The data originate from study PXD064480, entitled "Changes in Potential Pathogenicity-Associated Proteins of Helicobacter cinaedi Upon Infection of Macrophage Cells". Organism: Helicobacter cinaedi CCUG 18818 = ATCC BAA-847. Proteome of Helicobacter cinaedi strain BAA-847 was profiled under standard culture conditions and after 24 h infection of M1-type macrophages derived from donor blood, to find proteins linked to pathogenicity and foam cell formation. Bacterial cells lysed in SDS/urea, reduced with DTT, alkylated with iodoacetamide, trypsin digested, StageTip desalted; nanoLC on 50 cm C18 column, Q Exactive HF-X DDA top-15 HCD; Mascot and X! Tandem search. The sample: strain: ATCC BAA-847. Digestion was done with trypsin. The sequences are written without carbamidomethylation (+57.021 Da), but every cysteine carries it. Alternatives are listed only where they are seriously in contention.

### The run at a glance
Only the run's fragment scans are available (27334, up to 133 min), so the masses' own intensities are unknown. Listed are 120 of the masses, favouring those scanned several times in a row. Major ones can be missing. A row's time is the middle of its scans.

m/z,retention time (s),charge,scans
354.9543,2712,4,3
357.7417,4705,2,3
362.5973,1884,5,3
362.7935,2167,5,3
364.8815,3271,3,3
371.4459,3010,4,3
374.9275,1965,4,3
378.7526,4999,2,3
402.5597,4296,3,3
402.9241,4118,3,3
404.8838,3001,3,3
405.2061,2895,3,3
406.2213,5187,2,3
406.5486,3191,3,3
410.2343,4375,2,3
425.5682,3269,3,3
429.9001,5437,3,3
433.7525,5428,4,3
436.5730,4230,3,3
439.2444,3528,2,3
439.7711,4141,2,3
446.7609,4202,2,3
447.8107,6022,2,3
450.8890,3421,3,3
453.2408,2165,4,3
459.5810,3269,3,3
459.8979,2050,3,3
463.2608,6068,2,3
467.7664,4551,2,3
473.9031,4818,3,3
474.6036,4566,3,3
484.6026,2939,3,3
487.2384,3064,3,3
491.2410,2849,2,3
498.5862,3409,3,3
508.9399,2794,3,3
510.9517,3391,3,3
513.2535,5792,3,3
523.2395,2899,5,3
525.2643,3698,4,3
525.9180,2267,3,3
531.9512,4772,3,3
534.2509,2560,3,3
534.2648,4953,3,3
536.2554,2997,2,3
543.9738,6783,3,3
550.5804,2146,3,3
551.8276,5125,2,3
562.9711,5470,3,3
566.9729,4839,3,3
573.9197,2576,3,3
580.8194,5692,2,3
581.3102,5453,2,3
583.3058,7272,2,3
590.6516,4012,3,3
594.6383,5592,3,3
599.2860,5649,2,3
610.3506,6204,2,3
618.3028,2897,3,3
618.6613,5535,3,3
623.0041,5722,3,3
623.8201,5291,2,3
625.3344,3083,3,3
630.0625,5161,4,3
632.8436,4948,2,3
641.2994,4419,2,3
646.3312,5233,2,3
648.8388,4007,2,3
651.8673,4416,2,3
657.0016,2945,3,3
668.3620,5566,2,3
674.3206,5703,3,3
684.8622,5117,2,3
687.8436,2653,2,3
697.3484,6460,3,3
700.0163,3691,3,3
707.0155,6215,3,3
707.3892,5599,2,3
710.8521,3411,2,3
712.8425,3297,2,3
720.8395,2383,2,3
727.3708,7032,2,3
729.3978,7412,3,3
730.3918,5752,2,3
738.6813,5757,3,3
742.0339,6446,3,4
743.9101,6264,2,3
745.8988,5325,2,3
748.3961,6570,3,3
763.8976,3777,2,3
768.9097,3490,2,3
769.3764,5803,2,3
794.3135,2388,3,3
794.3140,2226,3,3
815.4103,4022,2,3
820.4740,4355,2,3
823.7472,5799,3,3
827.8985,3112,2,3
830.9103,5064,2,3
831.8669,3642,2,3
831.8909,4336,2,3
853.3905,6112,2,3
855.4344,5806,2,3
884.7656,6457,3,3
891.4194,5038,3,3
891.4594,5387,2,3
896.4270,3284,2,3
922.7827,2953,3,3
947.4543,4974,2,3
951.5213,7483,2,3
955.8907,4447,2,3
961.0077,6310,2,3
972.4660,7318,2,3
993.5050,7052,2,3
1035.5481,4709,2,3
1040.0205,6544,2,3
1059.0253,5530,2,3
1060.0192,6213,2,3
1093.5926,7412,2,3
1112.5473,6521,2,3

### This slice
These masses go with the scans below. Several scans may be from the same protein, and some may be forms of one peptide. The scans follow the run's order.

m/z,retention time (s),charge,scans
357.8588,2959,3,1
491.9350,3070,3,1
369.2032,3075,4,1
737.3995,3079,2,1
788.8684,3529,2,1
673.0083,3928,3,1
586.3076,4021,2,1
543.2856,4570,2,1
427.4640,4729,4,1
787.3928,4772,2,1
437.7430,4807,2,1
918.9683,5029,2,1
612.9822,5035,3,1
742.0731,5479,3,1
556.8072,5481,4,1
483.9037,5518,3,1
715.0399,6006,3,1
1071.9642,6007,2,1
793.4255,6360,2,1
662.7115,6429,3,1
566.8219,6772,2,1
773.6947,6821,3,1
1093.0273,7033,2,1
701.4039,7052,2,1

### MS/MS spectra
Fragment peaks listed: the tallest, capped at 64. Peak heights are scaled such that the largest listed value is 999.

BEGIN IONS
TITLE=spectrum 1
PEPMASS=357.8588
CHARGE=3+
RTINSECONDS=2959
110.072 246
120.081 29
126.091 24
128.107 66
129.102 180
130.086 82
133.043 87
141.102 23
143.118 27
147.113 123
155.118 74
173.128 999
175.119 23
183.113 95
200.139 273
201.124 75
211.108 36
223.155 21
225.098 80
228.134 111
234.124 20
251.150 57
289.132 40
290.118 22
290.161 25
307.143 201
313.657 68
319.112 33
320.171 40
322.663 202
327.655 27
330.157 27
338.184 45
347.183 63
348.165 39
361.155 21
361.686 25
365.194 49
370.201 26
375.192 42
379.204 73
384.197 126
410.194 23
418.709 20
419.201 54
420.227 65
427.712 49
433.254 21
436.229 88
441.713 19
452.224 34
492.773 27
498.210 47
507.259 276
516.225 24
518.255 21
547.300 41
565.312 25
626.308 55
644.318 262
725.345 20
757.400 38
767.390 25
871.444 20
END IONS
Fragment annotation: immonium H = 110.072, y1-H2O = 129.102, y1-NH3 = 130.086, immonium C(cam) = 133.043, y1 = 147.113, a2 = 173.128, b2-H2O = 183.113, LN-CO internal = 200.139, b2 = 201.124, LH-CO internal = 223.155, HS internal = 225.098, LN internal = 228.134, LH internal = 251.150, y2-H2O = 289.132, y2-NH3 = 290.118, y2 = 307.143, y5-H2O++ = 313.657, LHS-H2O internal = 320.171, y5++ = 322.663, LHS internal = 338.184, SLC internal = 361.155, NLH internal = 365.194, y6-H2O++ = 370.201, y6++ = 379.204, y3 = 420.227, y7-NH3++ = 427.712, y7++ = 436.229, NLHS internal = 452.224, y8++ = 492.773, HSLC internal = 498.210, y4 = 507.259, b5-H2O = 547.300, b5 = 565.312, y5-H2O = 626.308, y5 = 644.318, y6 = 757.400, y7 = 871.444
Candidate: SLNLHSLCK
Reliability: 99%
Protein: Polysaccharide biosynthesis protein (HCBAA847_1709, A0AAI8QHM9)

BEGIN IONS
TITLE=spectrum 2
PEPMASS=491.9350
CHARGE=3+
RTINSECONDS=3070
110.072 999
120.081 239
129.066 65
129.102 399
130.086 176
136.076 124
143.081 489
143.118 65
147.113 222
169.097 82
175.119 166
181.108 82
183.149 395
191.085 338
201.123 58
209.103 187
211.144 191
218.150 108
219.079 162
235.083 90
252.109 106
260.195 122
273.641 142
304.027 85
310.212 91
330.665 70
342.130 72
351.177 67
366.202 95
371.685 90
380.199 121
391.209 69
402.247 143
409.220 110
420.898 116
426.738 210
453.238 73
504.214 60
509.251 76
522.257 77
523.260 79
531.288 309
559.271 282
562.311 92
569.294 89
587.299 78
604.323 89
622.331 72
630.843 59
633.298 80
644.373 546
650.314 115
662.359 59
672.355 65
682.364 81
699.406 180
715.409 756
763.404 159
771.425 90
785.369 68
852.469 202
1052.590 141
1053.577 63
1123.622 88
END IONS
Fragment annotation: immonium H = 110.072, y1 = 175.119, HA-CO internal = 181.108, SI internal = 201.123, HA internal = 209.103, NH internal = 252.109, b3 = 351.177, b7-NH3++ = 371.685, b7++ = 380.199, y3 = 402.247, HASI internal = 409.220, y11+++ = 420.898, y7++ = 426.738, b5 = 509.251, y4 = 531.288, y10++ = 562.311, b6-H2O = 604.323, b6 = 622.331, y11++ = 630.843, y5 = 644.373, y6 = 715.409, y7 = 852.469, y9 = 1052.590, y10 = 1123.622
Candidate: VNHASIHALENLR
Reliability: 99%
Protein: Flavin-dependent thymidylate synthase (thyX, A0AAI8MPN2)

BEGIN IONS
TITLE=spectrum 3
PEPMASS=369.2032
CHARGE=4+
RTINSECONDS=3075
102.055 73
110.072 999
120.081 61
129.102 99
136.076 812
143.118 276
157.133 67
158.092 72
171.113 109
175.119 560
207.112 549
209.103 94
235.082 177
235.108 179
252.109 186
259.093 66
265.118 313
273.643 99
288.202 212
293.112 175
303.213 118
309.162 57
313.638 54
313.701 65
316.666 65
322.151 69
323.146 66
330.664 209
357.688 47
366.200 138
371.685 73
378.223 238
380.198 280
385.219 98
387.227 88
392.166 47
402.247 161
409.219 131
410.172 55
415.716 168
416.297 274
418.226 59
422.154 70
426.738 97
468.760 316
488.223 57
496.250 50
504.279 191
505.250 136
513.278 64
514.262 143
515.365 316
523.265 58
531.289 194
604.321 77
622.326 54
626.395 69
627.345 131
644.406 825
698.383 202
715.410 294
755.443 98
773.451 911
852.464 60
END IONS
Same neutral mass as scan 2, in a different charge state and at about the same time. Recurring here: that scan's b6, b7++, y1, y3, y4, y6, y7 and y7++.
Fragment annotation: immonium E = 102.055, immonium H = 110.072, y1-NH3 = 158.092, y1 = 175.119, y2 = 288.202, NHA internal = 323.146, b7-NH3++ = 371.685, b7++ = 380.198, y3-NH3 = 385.219, y3 = 402.247, HASI internal = 409.219, b8++ = 415.716, y7-NH3++ = 418.226, y7++ = 426.738, y4-H2O = 513.278, y4-NH3 = 514.262, y4 = 531.289, b6-H2O = 604.321, b6 = 622.326, y5-NH3 = 627.345, y6-NH3 = 698.383, y6 = 715.410, y7 = 852.464
Candidate: VNHASIHALENLR
Reliability: 99%
Protein: Flavin-dependent thymidylate synthase (thyX, A0AAI8MPN2)
Probable second peptide in the scan: VAYEEVLKR (3+), giving b2 = 171.113, y2 = 303.213, y3 = 416.297, y4 = 515.365, y5 = 644.406, y6 = 773.451

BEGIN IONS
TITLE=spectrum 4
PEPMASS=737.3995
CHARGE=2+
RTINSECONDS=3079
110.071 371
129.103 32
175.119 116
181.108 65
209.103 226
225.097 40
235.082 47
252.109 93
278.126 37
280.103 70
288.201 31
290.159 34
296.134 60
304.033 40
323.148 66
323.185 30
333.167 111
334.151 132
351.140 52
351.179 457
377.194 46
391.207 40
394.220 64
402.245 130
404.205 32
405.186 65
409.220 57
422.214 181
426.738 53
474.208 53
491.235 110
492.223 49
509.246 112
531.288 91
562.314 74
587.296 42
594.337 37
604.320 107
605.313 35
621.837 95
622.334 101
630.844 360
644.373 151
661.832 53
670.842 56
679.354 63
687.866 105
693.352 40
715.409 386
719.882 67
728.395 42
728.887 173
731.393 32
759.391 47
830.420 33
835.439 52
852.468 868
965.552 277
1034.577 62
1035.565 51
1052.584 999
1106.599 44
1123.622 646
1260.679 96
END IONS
The same neutral mass as scan 3, in a different charge state and at about the same time. Shared peaks include that scan's b6, y1, y2, y3, y4, y6, y7 and y7++.
Fragment annotation: immonium H = 110.071, y1 = 175.119, HA-CO internal = 181.108, HA internal = 209.103, NH internal = 252.109, HAS-H2O internal = 278.126, y2 = 288.201, HAS internal = 296.134, NHA internal = 323.148, a3 = 323.185, b3-H2O = 333.167, b3-NH3 = 334.151, b3 = 351.179, a4 = 394.220, y3 = 402.245, b4-H2O = 404.205, b4-NH3 = 405.186, HASI internal = 409.220, b4 = 422.214, y7++ = 426.738, b5-H2O = 491.235, b5-NH3 = 492.223, b5 = 509.246, y4 = 531.288, y10++ = 562.314, a6 = 594.337, b6-H2O = 604.320, y11-H2O++ = 621.837, b6 = 622.334, y11++ = 630.844, y5 = 644.373, y12-NH3++ = 679.354, y12++ = 687.866, y6 = 715.409, precursor-H2O++ = 728.395, precursor-NH3++ = 728.887, a7 = 731.393, b7 = 759.391, b8 = 830.420, y7-NH3 = 835.439, y7 = 852.468, y8 = 965.552, y9-H2O = 1034.577, y9-NH3 = 1035.565, y9 = 1052.584, y10-NH3 = 1106.599, y10 = 1123.622, y11 = 1260.679
Candidate: VNHASIHALENLR
Reliability: 99%
Protein: Flavin-dependent thymidylate synthase (thyX, A0AAI8MPN2)

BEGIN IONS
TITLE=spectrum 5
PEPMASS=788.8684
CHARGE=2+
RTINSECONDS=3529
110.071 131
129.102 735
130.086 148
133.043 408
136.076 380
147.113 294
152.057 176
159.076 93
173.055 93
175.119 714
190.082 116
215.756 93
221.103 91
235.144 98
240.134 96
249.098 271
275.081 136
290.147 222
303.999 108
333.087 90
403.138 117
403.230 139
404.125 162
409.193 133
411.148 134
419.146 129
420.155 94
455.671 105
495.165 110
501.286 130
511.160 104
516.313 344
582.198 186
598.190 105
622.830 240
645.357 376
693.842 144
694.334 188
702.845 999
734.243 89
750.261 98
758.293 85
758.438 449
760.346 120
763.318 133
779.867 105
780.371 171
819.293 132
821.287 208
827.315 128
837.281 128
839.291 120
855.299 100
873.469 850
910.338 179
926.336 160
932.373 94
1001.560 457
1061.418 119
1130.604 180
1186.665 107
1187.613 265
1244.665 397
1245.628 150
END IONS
Fragment annotation: immonium C(cam) = 133.043, b2 = 173.055, y1 = 175.119, CGG internal = 275.081, y2 = 290.147, b3 = 333.087, y3 = 403.230, CGGE internal = 404.125, y8++ = 501.286, y4 = 516.313, y11++ = 622.830, y5 = 645.357, y12-H2O++ = 693.842, y12-NH3++ = 694.334, y12++ = 702.845, y6 = 758.438, y13++ = 760.346, precursor-H2O++ = 779.867, precursor-H2O++ isotope = 780.371, b8 = 819.293, y7 = 873.469, b9 = 932.373, y8 = 1001.560, b10 = 1061.418, y9 = 1130.604, y10 = 1187.613, y11 = 1244.665
Candidate: GDCGGEKDIELIDR
Reliability: 99%
Protein: Flavin-dependent thymidylate synthase (thyX, A0AAI8MPN2)

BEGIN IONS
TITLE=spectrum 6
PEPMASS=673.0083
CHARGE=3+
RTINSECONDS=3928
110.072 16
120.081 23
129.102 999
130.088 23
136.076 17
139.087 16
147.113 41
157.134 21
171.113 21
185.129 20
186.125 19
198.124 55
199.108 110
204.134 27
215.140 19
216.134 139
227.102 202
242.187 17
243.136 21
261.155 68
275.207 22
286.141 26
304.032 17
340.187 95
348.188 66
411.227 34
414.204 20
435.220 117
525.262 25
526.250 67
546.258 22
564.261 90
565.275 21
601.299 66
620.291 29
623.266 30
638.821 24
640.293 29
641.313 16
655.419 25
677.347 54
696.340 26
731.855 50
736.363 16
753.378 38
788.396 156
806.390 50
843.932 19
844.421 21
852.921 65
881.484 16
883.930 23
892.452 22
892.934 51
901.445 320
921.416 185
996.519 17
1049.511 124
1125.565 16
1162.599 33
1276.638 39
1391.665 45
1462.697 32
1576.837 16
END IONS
Fragment annotation: nothing assigned
Candidate: no reliable match

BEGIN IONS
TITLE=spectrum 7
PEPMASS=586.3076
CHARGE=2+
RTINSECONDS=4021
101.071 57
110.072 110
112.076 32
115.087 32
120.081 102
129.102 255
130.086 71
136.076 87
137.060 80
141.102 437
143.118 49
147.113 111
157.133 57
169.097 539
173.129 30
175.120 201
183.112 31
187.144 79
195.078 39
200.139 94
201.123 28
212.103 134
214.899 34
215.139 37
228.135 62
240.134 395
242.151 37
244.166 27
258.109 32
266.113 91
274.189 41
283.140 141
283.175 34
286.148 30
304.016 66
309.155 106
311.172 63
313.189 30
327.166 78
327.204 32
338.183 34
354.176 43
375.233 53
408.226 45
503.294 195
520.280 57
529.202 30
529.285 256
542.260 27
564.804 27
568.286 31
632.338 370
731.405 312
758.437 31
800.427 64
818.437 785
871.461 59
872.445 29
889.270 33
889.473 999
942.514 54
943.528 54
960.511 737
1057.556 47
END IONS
Fragment annotation: nothing assigned
Candidate: not identified

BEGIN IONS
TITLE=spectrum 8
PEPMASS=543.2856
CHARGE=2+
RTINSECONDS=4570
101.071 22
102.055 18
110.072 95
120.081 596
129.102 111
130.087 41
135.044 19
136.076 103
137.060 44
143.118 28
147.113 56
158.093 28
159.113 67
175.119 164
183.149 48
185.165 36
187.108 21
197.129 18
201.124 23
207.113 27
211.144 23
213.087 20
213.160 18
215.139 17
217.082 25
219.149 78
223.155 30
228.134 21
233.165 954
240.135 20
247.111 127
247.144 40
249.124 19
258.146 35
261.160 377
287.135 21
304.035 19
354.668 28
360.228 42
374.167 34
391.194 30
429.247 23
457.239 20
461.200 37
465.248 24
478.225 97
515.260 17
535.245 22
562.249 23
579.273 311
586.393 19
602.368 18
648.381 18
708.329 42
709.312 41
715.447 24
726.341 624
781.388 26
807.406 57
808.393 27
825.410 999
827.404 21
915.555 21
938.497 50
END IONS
Fragment annotation: immonium E = 102.055, immonium F = 120.081, y1-NH3 = 158.093, y1 = 175.119, IV-CO internal = 185.165, IV internal = 213.160, SE internal = 217.082, VF-CO internal = 219.149, a2 = 233.165, VF internal = 247.144, FT internal = 249.124, b2 = 261.160, y2-NH3 = 287.135, y6-H2O++ = 354.668, b3 = 360.228, y3-NH3 = 374.167, y3 = 391.194, y4-NH3 = 461.200, y4 = 478.225, y5-NH3 = 562.249, y5 = 579.273, y6-H2O = 708.329, y6-NH3 = 709.312, y6 = 726.341, y7-H2O = 807.406, y7 = 825.410, y8 = 938.497
Candidate: FIVFTSSER
Reliability: 99%
Protein: Flavin-dependent thymidylate synthase (thyX, A0AAI8MPN2)

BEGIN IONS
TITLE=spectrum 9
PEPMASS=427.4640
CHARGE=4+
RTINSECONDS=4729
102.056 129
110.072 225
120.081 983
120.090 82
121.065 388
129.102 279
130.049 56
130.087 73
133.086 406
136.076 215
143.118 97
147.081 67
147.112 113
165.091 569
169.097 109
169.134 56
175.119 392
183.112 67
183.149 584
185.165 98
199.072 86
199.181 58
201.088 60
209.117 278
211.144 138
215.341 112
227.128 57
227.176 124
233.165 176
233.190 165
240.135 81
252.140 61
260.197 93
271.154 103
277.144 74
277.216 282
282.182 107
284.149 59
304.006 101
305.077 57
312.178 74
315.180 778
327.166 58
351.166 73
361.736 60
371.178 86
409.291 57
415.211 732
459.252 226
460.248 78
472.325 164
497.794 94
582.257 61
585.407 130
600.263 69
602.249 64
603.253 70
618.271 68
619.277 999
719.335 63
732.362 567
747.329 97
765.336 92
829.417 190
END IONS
Fragment annotation: a1 = 102.056, immonium H = 110.072, immonium F = 120.081, y1 = 175.119, LP-CO internal = 183.149, LP internal = 211.144, b2-H2O = 240.135, y6+++ = 277.144, y2 = 312.178, b3-H2O = 327.166, PLC internal = 371.178, y6++ = 415.211, y3 = 459.252, b6-H2O = 600.263, y4-NH3 = 602.249, b6 = 618.271, y4 = 619.277, y5 = 732.362, b7-H2O = 747.329, b7 = 765.336, y6 = 829.417
Candidate: EKSGSEFLPLCFHR
Reliability: 99%
Protein: Polysaccharide biosynthesis protein (HCBAA847_1709, A0AAI8QHM9)

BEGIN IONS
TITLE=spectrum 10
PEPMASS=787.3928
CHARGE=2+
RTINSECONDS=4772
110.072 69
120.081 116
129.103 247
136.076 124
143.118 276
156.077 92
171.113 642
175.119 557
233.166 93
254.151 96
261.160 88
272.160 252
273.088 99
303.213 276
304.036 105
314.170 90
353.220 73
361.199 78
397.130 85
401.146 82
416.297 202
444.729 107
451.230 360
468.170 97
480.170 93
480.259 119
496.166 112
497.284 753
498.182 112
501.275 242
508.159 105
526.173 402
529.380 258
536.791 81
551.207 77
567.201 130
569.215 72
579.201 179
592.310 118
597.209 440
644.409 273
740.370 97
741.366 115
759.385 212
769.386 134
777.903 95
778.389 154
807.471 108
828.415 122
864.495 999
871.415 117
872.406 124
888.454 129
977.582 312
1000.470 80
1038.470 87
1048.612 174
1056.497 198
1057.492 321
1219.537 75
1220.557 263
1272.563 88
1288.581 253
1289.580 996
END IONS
Fragment annotation: immonium H = 110.072, immonium F = 120.081, y1 = 156.077, a2 = 233.166, b2 = 261.160, y4 = 451.230, precursor-H2O++ = 778.389, y9 = 1038.470
Candidate: FIFKDCIAQPPTH
Reliability: 90%
Protein: Flavin-dependent thymidylate synthase (thyX, A0AAI8MPN2)

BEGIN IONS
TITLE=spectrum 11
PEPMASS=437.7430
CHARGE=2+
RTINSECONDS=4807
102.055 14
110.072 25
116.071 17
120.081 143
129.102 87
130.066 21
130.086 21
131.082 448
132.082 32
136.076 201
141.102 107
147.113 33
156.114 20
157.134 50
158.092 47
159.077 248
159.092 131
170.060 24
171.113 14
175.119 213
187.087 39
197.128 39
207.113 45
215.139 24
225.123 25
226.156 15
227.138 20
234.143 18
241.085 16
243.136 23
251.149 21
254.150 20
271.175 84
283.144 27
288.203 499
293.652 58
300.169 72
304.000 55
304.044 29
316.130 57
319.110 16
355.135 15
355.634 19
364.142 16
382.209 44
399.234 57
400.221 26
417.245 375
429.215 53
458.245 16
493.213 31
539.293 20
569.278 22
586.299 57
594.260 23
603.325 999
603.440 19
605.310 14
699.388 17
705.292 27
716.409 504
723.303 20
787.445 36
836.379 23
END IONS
Fragment annotation: immonium E = 102.055, a2 = 131.082, y1-NH3 = 158.092, b2 = 159.077, immonium W = 159.092, y1 = 175.119, EI-CO internal = 215.139, EI-H2O internal = 225.123, EI internal = 243.136, b3-H2O = 254.150, y2-NH3 = 271.175, y2 = 288.203, y4-NH3++ = 293.652, LW internal = 300.169, WE internal = 316.130, y3-H2O = 399.234, y3-NH3 = 400.221, y3 = 417.245, LWE internal = 429.215, b4 = 458.245, b5-H2O = 569.278, y4-NH3 = 586.299, y4 = 603.325, y5-NH3 = 699.388, y5 = 716.409, y6 = 787.445
Candidate: SALWEIR
Reliability: 99%
Protein: Flavin-dependent thymidylate synthase (thyX, A0AAI8MPN2)

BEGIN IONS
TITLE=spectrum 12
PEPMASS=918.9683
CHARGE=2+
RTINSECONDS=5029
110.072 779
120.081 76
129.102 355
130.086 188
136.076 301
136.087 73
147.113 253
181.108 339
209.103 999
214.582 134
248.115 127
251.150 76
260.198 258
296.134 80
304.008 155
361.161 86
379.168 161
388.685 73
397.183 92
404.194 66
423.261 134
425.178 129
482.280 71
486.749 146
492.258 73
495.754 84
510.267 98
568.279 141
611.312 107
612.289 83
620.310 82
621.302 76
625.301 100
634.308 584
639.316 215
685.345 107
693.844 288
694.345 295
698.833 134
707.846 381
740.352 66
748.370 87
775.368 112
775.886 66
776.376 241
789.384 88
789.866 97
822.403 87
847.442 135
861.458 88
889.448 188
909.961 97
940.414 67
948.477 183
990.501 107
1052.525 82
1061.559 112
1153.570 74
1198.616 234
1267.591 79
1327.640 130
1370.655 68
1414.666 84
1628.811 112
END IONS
Fragment annotation: immonium H = 110.072, immonium F = 120.081, y1-H2O = 129.102, y1-NH3 = 130.086, immonium Y = 136.076, y1 = 147.113, a2 = 181.108, b2 = 209.103, HL internal = 251.150, y2 = 260.198, b3 = 296.134, b4-H2O = 379.168, b7++ = 388.685, b4 = 397.183, y3 = 423.261, b9-H2O++ = 486.749, b5-H2O = 492.258, b9++ = 495.754, b5 = 510.267, b10-H2O++ = 568.279, a6 = 611.312, b6-H2O = 621.302, b11-H2O++ = 625.301, b11++ = 634.308, b6 = 639.316, b12-H2O++ = 698.833, b12++ = 707.846, a7 = 748.370, b7 = 776.376, b13++ = 789.384, y6 = 847.442, a8 = 861.458, b8 = 889.448, precursor-H2O++ = 909.961, y7 = 948.477, b9 = 990.501, y8 = 1061.559, b10 = 1153.570, y9 = 1198.616, b11 = 1267.591, b12 = 1414.666, y13 = 1628.811
Candidate: HASTLEHLTYNFYIK
Reliability: 99%
Protein: Flavin-dependent thymidylate synthase (thyX, A0AAI8MPN2)

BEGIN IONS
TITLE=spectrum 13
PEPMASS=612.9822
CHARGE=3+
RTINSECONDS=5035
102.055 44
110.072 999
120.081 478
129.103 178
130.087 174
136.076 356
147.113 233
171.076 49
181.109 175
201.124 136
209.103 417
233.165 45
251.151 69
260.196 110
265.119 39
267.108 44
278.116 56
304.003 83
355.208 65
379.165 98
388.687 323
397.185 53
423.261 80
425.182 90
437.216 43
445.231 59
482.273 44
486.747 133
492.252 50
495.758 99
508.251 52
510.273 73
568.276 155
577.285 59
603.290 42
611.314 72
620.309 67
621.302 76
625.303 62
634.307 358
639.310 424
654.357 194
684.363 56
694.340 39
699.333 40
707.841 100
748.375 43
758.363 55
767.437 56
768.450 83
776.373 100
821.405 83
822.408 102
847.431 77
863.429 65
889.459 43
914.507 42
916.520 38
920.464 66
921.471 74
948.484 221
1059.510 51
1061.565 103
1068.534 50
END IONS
Same neutral mass as scan 12, at another charge and at about the same time. Recurring here: scan 12's b11++, b12++, y1, y2, y3, y6, y7 and y8.
Fragment annotation: immonium E = 102.055, immonium H = 110.072, immonium F = 120.081, y1-H2O = 129.103, y1-NH3 = 130.087, immonium Y = 136.076, y1 = 147.113, a2 = 181.109, b2 = 209.103, HL internal = 251.151, y2 = 260.196, TY internal = 265.119, EH internal = 267.108, YN internal = 278.116, b7++ = 388.687, b4 = 397.185, y3 = 423.261, YNF internal = 425.182, b8++ = 445.231, a5 = 482.273, b9-H2O++ = 486.747, b5-H2O = 492.252, b9++ = 495.758, b5 = 510.273, b10-H2O++ = 568.276, b10++ = 577.285, a6 = 611.314, b6-H2O = 621.302, b11-H2O++ = 625.303, b11++ = 634.307, b6 = 639.310, y5 = 684.363, b12-NH3++ = 699.333, b12++ = 707.841, a7 = 748.375, b7-H2O = 758.363, b7 = 776.373, y6 = 847.431, b8 = 889.459, y7 = 948.484, y8 = 1061.565
Candidate: HASTLEHLTYNFYIK
Reliability: 99%
Protein: Flavin-dependent thymidylate synthase (thyX, A0AAI8MPN2)
Probable second peptide in the scan: KAYLESEVFIGELHAK (3+), giving y3 = 355.208, y6 = 654.357, y7 = 767.437, b7 = 821.405, y8 = 914.507

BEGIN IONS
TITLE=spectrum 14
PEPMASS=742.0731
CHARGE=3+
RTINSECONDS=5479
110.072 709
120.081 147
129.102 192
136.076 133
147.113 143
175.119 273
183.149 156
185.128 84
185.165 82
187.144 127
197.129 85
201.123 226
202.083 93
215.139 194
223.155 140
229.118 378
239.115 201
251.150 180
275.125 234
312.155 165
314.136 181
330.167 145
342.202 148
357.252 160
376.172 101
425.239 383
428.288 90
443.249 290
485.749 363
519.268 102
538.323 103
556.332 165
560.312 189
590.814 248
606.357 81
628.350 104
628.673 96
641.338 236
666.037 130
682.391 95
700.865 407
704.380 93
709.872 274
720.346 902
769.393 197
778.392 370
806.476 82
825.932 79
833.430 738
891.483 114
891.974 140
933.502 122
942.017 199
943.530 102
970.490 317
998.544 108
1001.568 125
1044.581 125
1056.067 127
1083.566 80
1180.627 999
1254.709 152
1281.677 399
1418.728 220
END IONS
Fragment annotation: immonium H = 110.072, y1 = 175.119, AI internal = 185.128, IT-CO internal = 187.144, IT-H2O internal = 197.129, a2 = 201.123, SN internal = 202.083, IT internal = 215.139, LH-CO internal = 223.155, b2 = 229.118, HT internal = 239.115, LH internal = 251.150, HH internal = 275.125, DIT-H2O internal = 312.155, DIT internal = 330.167, b3 = 342.202, HHT internal = 376.172, b4-H2O = 425.239, b4 = 443.249, y8++ = 485.749, b5-H2O = 538.323, b5 = 556.332, y5 = 560.312, y10++ = 590.814, y11++ = 641.338, y17+++ = 666.037, y12-H2O++ = 700.865, y18+++ = 704.380, y12++ = 709.872, y6 = 720.346, y13-H2O++ = 769.393, y13++ = 778.392, b7 = 806.476, y14-H2O++ = 825.932, y7 = 833.430, y15++ = 891.483, b16++ = 933.502, y16++ = 942.017, b8 = 943.530, y8 = 970.490, y17++ = 998.544, b9 = 1044.581, y18++ = 1056.067, y9 = 1083.566, y10 = 1180.627, b11 = 1254.709, y11 = 1281.677, y12 = 1418.728
Candidate: IDITLLHHTPLHICSNAIR
Reliability: 99%
Protein: Flavin-dependent thymidylate synthase (thyX, A0AAI8MPN2)

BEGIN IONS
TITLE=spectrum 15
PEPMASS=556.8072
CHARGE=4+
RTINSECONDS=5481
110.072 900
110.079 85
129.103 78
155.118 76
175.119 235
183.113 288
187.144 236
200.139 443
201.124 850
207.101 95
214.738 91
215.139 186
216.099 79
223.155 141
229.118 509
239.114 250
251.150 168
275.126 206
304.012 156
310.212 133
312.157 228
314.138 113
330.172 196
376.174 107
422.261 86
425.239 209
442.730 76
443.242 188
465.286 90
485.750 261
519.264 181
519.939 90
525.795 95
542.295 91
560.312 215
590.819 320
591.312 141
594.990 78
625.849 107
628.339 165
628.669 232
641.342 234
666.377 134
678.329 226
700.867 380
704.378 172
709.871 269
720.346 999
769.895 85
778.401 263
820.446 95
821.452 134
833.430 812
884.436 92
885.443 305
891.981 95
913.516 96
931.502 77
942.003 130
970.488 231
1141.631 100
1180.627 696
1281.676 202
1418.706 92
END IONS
Same neutral mass as scan 14, in a different charge state and at about the same time. The peaks in common include scan 14's y10, y10++, y11, y11++, y12++, y13++, y16++ and y18+++.
Fragment annotation: immonium H = 110.072, y1 = 175.119, IT-CO internal = 187.144, a2 = 201.124, IT internal = 215.139, LH-CO internal = 223.155, b2 = 229.118, HT internal = 239.114, LH internal = 251.150, HH internal = 275.126, HHT internal = 376.174, b4-H2O = 425.239, TLLH internal = 465.286, y8++ = 485.750, y13+++ = 519.264, y9++ = 542.295, y5 = 560.312, y10++ = 590.819, y16+++ = 628.339, y16+++ isotope = 628.669, y11++ = 641.342, y12-H2O++ = 700.867, y18+++ = 704.378, y12++ = 709.871, y6 = 720.346, y13-NH3++ = 769.895, y13++ = 778.401, y7 = 833.430, y16++ = 942.003, y8 = 970.488, b10 = 1141.631, y10 = 1180.627, y11 = 1281.676
Candidate: IDITLLHHTPLHICSNAIR
Reliability: 99%
Protein: Flavin-dependent thymidylate synthase (thyX, A0AAI8MPN2)

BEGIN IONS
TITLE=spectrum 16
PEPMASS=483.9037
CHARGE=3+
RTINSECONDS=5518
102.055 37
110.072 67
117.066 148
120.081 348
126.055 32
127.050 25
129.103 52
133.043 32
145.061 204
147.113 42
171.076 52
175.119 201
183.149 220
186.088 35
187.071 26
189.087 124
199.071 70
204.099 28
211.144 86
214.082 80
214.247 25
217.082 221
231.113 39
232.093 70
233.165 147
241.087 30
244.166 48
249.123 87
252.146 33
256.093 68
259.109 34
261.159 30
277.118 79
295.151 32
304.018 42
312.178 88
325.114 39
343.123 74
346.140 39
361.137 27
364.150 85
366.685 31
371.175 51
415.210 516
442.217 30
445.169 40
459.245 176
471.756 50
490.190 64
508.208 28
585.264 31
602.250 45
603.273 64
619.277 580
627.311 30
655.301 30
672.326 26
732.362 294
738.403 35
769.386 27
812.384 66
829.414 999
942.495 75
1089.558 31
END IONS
Relative to scan 9, the neutral mass is about 257.14 Da lighter. The peaks in common include scan 9's y1, y2, y3, y4, y5, y6 and y6++. Moved by the same mass: scan 9's b6 to 361.137 (b4 here), b7 to 508.208 (b5 here).
Fragment annotation: immonium E = 102.055, immonium H = 110.072, a2 = 117.066, immonium F = 120.081, b2-H2O = 127.050, immonium C(cam) = 133.043, b2 = 145.061, y1 = 175.119, LP-CO internal = 183.149, SE-CO internal = 189.087, SE-H2O internal = 199.071, a3 = 204.099, LP internal = 211.144, b3-H2O = 214.082, SE internal = 217.082, b3 = 232.093, FL-CO internal = 233.165, EF-CO internal = 249.123, EF-H2O internal = 259.109, FL internal = 261.159, EF internal = 277.118, y2-NH3 = 295.151, y2 = 312.178, b4-H2O = 343.123, SEF-H2O internal = 346.140, b4 = 361.137, SEF internal = 364.150, y5++ = 366.685, PLC internal = 371.175, y6++ = 415.210, y3-NH3 = 442.217, CFH internal = 445.169, y3 = 459.245, y7++ = 471.756, b5-H2O = 490.190, b5 = 508.208, y4-NH3 = 602.250, b6-H2O = 603.273, y4 = 619.277, PLCFH internal = 655.301, y5 = 732.362, y6-NH3 = 812.384, y6 = 829.414, y7 = 942.495, y8 = 1089.558
Candidate: SGSEFLPLCFHR
Reliability: 99%
Protein: Polysaccharide biosynthesis protein (HCBAA847_1709, A0AAI8QHM9)

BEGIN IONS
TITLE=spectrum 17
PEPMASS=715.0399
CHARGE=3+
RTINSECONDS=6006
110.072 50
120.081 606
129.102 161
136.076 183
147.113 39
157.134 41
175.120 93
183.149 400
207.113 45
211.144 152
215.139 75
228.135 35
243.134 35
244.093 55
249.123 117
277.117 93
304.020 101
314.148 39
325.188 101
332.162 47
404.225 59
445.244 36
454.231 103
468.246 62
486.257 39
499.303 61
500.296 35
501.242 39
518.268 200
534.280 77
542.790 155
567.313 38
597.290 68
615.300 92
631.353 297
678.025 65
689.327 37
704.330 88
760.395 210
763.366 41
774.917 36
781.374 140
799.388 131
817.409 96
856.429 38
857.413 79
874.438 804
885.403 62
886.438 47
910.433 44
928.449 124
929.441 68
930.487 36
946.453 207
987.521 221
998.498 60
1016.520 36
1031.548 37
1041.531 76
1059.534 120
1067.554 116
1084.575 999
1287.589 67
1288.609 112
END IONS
Fragment annotation: immonium F = 120.081, y1 = 175.120, LP-CO internal = 183.149, LP internal = 211.144, a2 = 215.139, IN internal = 228.135, b2 = 243.134, NE internal = 244.093, PSF-H2O internal = 314.148, PIN internal = 325.188, PSF internal = 332.162, y3 = 404.225, PSFL internal = 445.244, PINE internal = 454.231, b4-H2O = 468.246, b4 = 486.257, y4-NH3 = 501.242, y4 = 518.268, y9-NH3++ = 534.280, y9++ = 542.790, PINEI internal = 567.313, b5-H2O = 597.290, b5 = 615.300, y5 = 631.353, y6 = 760.395, b7-H2O = 781.374, b7 = 799.388, y7-H2O = 856.429, y7-NH3 = 857.413, y7 = 874.438, b8-H2O = 928.449, b8 = 946.453, y8 = 987.521, a9 = 1031.548, b9-H2O = 1041.531, b9 = 1059.534, y9-NH3 = 1067.554, y9 = 1084.575
Candidate: ELKDEPSFLPINEINTQR
Reliability: 99%
Protein: Flavin-dependent thymidylate synthase (thyX, A0AAI8MPN2)

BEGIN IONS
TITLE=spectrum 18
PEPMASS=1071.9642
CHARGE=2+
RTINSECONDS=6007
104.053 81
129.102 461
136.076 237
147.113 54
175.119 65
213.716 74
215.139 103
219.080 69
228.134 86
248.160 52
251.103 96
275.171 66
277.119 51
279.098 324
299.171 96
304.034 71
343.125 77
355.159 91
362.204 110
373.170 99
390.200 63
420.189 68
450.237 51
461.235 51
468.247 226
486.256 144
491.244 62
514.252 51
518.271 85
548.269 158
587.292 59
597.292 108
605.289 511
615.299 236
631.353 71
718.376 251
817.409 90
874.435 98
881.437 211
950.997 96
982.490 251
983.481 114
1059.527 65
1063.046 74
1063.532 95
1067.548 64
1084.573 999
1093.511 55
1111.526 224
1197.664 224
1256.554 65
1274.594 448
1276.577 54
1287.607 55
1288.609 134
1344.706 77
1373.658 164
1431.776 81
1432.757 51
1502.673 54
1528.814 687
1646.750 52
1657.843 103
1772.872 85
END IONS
Fragment annotation: immonium M = 104.053, y1-H2O = 129.102, immonium Y = 136.076, y1 = 147.113, LGG internal = 228.134, y2 = 248.160, a2 = 251.103, b2 = 279.098, y3 = 362.204, GSEV internal = 373.170, y4 = 491.244, y5 = 548.269, y6 = 605.289, y7 = 718.376, y8 = 881.437, y9 = 982.490, y10-H2O = 1093.511, y10 = 1111.526, y11 = 1274.594, y12 = 1373.658, y15 = 1646.750
Candidate: YDMSGSEVYETYLGGENTK
Reliability: 99%
Protein: Polysaccharide biosynthesis protein (HCBAA847_1709, A0AAI8QHM9)

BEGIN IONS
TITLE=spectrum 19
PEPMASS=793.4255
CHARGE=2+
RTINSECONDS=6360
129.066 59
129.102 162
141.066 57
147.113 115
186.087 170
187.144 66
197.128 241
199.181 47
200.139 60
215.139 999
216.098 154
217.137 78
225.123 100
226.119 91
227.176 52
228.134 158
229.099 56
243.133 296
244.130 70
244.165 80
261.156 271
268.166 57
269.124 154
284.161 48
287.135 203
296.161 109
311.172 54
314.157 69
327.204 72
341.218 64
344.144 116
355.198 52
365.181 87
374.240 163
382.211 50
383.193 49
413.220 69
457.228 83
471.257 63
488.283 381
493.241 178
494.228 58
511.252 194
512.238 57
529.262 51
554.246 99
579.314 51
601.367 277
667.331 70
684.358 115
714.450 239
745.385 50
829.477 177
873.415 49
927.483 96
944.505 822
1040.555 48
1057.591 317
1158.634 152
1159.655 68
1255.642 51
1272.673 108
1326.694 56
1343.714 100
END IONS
Fragment annotation: y1-H2O = 129.102, y1 = 147.113, a2 = 187.144, b2-H2O = 197.128, b2 = 215.139, y2-NH3 = 244.130, y2 = 261.156
Candidate: TLLQEFWLFFNK
Reliability: 45%
Protein: Polysaccharide biosynthesis protein (HCBAA847_1709, A0AAI8QHM9), if the peptide is right

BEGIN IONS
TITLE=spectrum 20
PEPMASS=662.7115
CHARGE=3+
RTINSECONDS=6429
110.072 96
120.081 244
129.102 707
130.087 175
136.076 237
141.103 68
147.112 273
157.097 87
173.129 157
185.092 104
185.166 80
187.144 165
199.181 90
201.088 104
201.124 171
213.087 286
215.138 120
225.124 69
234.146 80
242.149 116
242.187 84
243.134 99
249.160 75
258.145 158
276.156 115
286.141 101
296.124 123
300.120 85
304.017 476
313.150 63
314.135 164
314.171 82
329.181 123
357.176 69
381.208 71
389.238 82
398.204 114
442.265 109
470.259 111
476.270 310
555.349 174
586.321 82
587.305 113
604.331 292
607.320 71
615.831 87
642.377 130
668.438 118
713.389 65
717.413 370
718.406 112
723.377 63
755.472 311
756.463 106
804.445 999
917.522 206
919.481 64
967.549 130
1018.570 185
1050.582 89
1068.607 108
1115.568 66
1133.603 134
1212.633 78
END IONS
Fragment annotation: nothing assigned
Candidate: no confident match

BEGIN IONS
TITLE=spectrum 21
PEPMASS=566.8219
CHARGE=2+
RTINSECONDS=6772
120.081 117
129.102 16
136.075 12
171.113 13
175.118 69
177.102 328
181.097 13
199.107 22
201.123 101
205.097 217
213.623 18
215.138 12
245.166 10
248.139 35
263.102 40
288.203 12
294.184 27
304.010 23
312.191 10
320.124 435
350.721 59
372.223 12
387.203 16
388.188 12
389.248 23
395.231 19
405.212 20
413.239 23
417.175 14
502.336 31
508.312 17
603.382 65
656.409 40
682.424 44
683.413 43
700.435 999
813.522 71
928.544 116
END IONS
Fragment annotation: immonium F = 120.081, PT-CO internal = 171.113, y1 = 175.118, a2 = 177.102, PT-H2O internal = 181.097, PT internal = 199.107, b2 = 205.097, TL internal = 215.138, FD internal = 263.102, y2 = 288.203, IPT-H2O internal = 294.184, IPT internal = 312.191, b3 = 320.124, y6++ = 350.721, y3-NH3 = 372.223, y3 = 389.248, PTLT internal = 413.239, y4 = 502.336, y5 = 603.382, y6-H2O = 682.424, y6-NH3 = 683.413, y6 = 700.435, y7 = 813.522, y8 = 928.544
Candidate: GFDIPTLTLR
Reliability: 99%
Protein: Polysaccharide biosynthesis protein (HCBAA847_1709, A0AAI8QHM9)

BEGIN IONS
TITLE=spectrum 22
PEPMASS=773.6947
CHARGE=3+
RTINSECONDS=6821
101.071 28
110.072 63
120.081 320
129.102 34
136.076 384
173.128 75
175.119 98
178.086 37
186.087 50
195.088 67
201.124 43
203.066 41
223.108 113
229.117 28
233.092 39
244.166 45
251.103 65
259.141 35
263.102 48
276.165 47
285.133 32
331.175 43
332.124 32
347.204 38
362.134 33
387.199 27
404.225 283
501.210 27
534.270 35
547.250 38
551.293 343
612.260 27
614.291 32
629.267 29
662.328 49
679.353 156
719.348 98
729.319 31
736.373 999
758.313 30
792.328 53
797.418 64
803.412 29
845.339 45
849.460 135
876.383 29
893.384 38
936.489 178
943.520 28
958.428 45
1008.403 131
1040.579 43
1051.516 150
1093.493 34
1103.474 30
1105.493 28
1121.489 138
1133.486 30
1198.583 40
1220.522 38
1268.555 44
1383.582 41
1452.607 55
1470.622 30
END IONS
Fragment annotation: immonium Q = 101.071, immonium H = 110.072, immonium F = 120.081, immonium Y = 136.076, SL-CO internal = 173.128, y1 = 175.119, GQ internal = 186.087, SL internal = 201.124, DS internal = 203.066, a2 = 223.108, DL internal = 229.117, b2-H2O = 233.092, b2 = 251.103, y2-NH3 = 259.141, FD internal = 263.102, y2 = 276.165, FH internal = 285.133, y6-H2O++ = 331.175, y3 = 347.204, b3-H2O = 362.134, y4-NH3 = 387.199, y4 = 404.225, FHTD internal = 501.210, y5-NH3 = 534.270, y5 = 551.293, y6-NH3 = 662.328, y6 = 679.353, y7-NH3 = 719.348, y7 = 736.373, b6 = 792.328, y8 = 849.460, b15-NH3++ = 876.383, b7 = 893.384, y9 = 936.489, b16++ = 958.428, b8 = 1008.403, y10 = 1051.516, a9 = 1093.493, b9-H2O = 1103.474, b9 = 1121.489, y11 = 1198.583, b10 = 1268.555, b11 = 1383.582, b12-H2O = 1452.607, b12 = 1470.622
Candidate: YSEQFHTDLFDSLGQFGATR
Reliability: 99%
Protein: Polysaccharide biosynthesis protein (HCBAA847_1709, A0AAI8QHM9)

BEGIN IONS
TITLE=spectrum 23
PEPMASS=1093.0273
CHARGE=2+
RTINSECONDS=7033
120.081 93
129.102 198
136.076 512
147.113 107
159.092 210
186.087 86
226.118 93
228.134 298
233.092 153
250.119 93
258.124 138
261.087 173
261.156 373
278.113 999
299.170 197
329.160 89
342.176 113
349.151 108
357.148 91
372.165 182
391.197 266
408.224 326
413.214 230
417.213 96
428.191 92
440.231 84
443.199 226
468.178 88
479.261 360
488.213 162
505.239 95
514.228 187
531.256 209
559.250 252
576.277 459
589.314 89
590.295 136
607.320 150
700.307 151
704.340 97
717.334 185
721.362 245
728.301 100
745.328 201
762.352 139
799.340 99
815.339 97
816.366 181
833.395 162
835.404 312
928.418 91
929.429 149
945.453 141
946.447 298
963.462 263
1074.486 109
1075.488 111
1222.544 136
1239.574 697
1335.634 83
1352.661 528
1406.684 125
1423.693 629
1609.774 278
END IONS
Fragment annotation: immonium F = 120.081, y1-H2O = 129.102, immonium Y = 136.076, y1 = 147.113, immonium W = 159.092, NA internal = 186.087, NL internal = 228.134, a2 = 250.119, AW internal = 258.124, b2-NH3 = 261.087, y2 = 261.156, b2 = 278.113, LNA internal = 299.170, AWA internal = 329.160, NLN internal = 342.176, NAW internal = 372.165, b3 = 391.197, y3 = 408.224, NLNA internal = 413.214, NNQA internal = 428.191, y4 = 479.261, b4-NH3 = 488.213, b4 = 505.239, b5-NH3 = 559.250, b5 = 576.277, y5-NH3 = 590.295, y5 = 607.320, y6-NH3 = 704.340, y6 = 721.362, b6-NH3 = 745.328, b6 = 762.352, b7-NH3 = 816.366, b7 = 833.395, y7 = 835.404, y8 = 963.462, y9-H2O = 1074.486, y9-NH3 = 1075.488, y10-NH3 = 1222.544, y10 = 1239.574, y11-NH3 = 1335.634, y11 = 1352.661, y12 = 1423.693, y13 = 1609.774
Candidate: YNLNAWALFEQNNQAFNK
Reliability: 99%
Protein: Polysaccharide biosynthesis protein (HCBAA847_1709, A0AAI8QHM9)

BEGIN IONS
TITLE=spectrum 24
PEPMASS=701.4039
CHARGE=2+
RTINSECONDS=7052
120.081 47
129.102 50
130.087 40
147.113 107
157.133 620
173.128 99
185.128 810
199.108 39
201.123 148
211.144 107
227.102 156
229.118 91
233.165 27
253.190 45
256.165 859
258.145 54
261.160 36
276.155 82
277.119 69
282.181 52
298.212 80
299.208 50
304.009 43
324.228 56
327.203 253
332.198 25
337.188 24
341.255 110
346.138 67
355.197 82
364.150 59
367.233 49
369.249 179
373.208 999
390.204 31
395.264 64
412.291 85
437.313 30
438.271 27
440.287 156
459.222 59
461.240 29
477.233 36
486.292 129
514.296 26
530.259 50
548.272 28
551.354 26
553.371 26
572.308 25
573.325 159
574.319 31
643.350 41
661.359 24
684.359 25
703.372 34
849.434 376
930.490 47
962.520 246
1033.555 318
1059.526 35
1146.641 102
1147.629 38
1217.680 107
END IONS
Fragment annotation: immonium F = 120.081, y1-H2O = 129.102, y1-NH3 = 130.087, y1 = 147.113, a2 = 157.133, SL-CO internal = 173.128, b2 = 185.128, PE-CO internal = 199.108, SL internal = 201.123, LP internal = 211.144, PE internal = 227.102, IF-CO internal = 233.165, b3 = 256.165, y2-H2O = 258.145, IF internal = 261.160, y2 = 276.155, FE internal = 277.119, LAL internal = 298.212, AIF internal = 332.198, a4 = 341.255, FES-H2O internal = 346.138, y3-H2O = 355.197, FES internal = 364.150, b4 = 369.249, y3 = 373.208, IFE internal = 390.204, a5 = 412.291, b5 = 440.287, AIFE internal = 461.240, IFES internal = 477.233, y4 = 486.292, b6 = 553.371, y5 = 573.325, y6-H2O = 684.359, y7 = 849.434, y8 = 962.520, y9 = 1033.555, y10 = 1146.641, y11 = 1217.680
Candidate: ALALAIFESLPEK
Reliability: 99%
Protein: Flavin-dependent thymidylate synthase (thyX, A0AAI8MPN2)

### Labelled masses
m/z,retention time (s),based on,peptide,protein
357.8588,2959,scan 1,SLNLHSLCK,Polysaccharide biosynthesis protein (A0AAI8QHM9)
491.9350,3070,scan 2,VNHASIHALENLR,thyX
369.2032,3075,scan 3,VNHASIHALENLR,thyX
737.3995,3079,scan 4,VNHASIHALENLR,thyX
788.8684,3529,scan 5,GDCGGEKDIELIDR,thyX
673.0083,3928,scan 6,unlabelled,-
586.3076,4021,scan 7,unlabelled,-
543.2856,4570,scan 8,FIVFTSSER,thyX
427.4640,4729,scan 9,EKSGSEFLPLCFHR,Polysaccharide biosynthesis protein (A0AAI8QHM9)
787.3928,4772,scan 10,FIFKDCIAQPPTH,thyX
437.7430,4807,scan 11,SALWEIR,thyX
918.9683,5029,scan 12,HASTLEHLTYNFYIK,thyX
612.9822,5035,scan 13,HASTLEHLTYNFYIK,thyX
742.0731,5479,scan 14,IDITLLHHTPLHICSNAIR,thyX
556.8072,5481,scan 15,IDITLLHHTPLHICSNAIR,thyX
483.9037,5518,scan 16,SGSEFLPLCFHR,Polysaccharide biosynthesis protein (A0AAI8QHM9)
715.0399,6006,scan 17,ELKDEPSFLPINEINTQR,thyX
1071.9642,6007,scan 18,YDMSGSEVYETYLGGENTK,Polysaccharide biosynthesis protein (A0AAI8QHM9)
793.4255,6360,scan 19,TLLQEFWLFFNK (only a guess),"Polysaccharide biosynthesis protein (A0AAI8QHM9), if the peptide is right"
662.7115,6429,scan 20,unlabelled,-
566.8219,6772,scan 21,GFDIPTLTLR,Polysaccharide biosynthesis protein (A0AAI8QHM9)
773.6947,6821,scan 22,YSEQFHTDLFDSLGQFGATR,Polysaccharide biosynthesis protein (A0AAI8QHM9)
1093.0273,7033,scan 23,YNLNAWALFEQNNQAFNK,Polysaccharide biosynthesis protein (A0AAI8QHM9)
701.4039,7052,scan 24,ALALAIFESLPEK,thyX

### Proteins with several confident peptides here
- Scans 1, 9, 16, 18, 21, 22 and 23: 7 peptides of Polysaccharide biosynthesis protein (HCBAA847_1709, A0AAI8QHM9). These scans cover residues 39-52, 133-142, 146-163, 173-201 and 209-227 of its 306 residues. Scan 19 may belong here too.
- Scans 2, 3, 4, 5, 8, 10, 11, 12, 13, 14, 15, 17 and 24: 9 peptides of Flavin-dependent thymidylate synthase (thyX, A0AAI8MPN2). These scans cover residues 9-27, 36-49, 56-70, 99-116, 120-141, 185-204 and 207-219 of its 219 residues.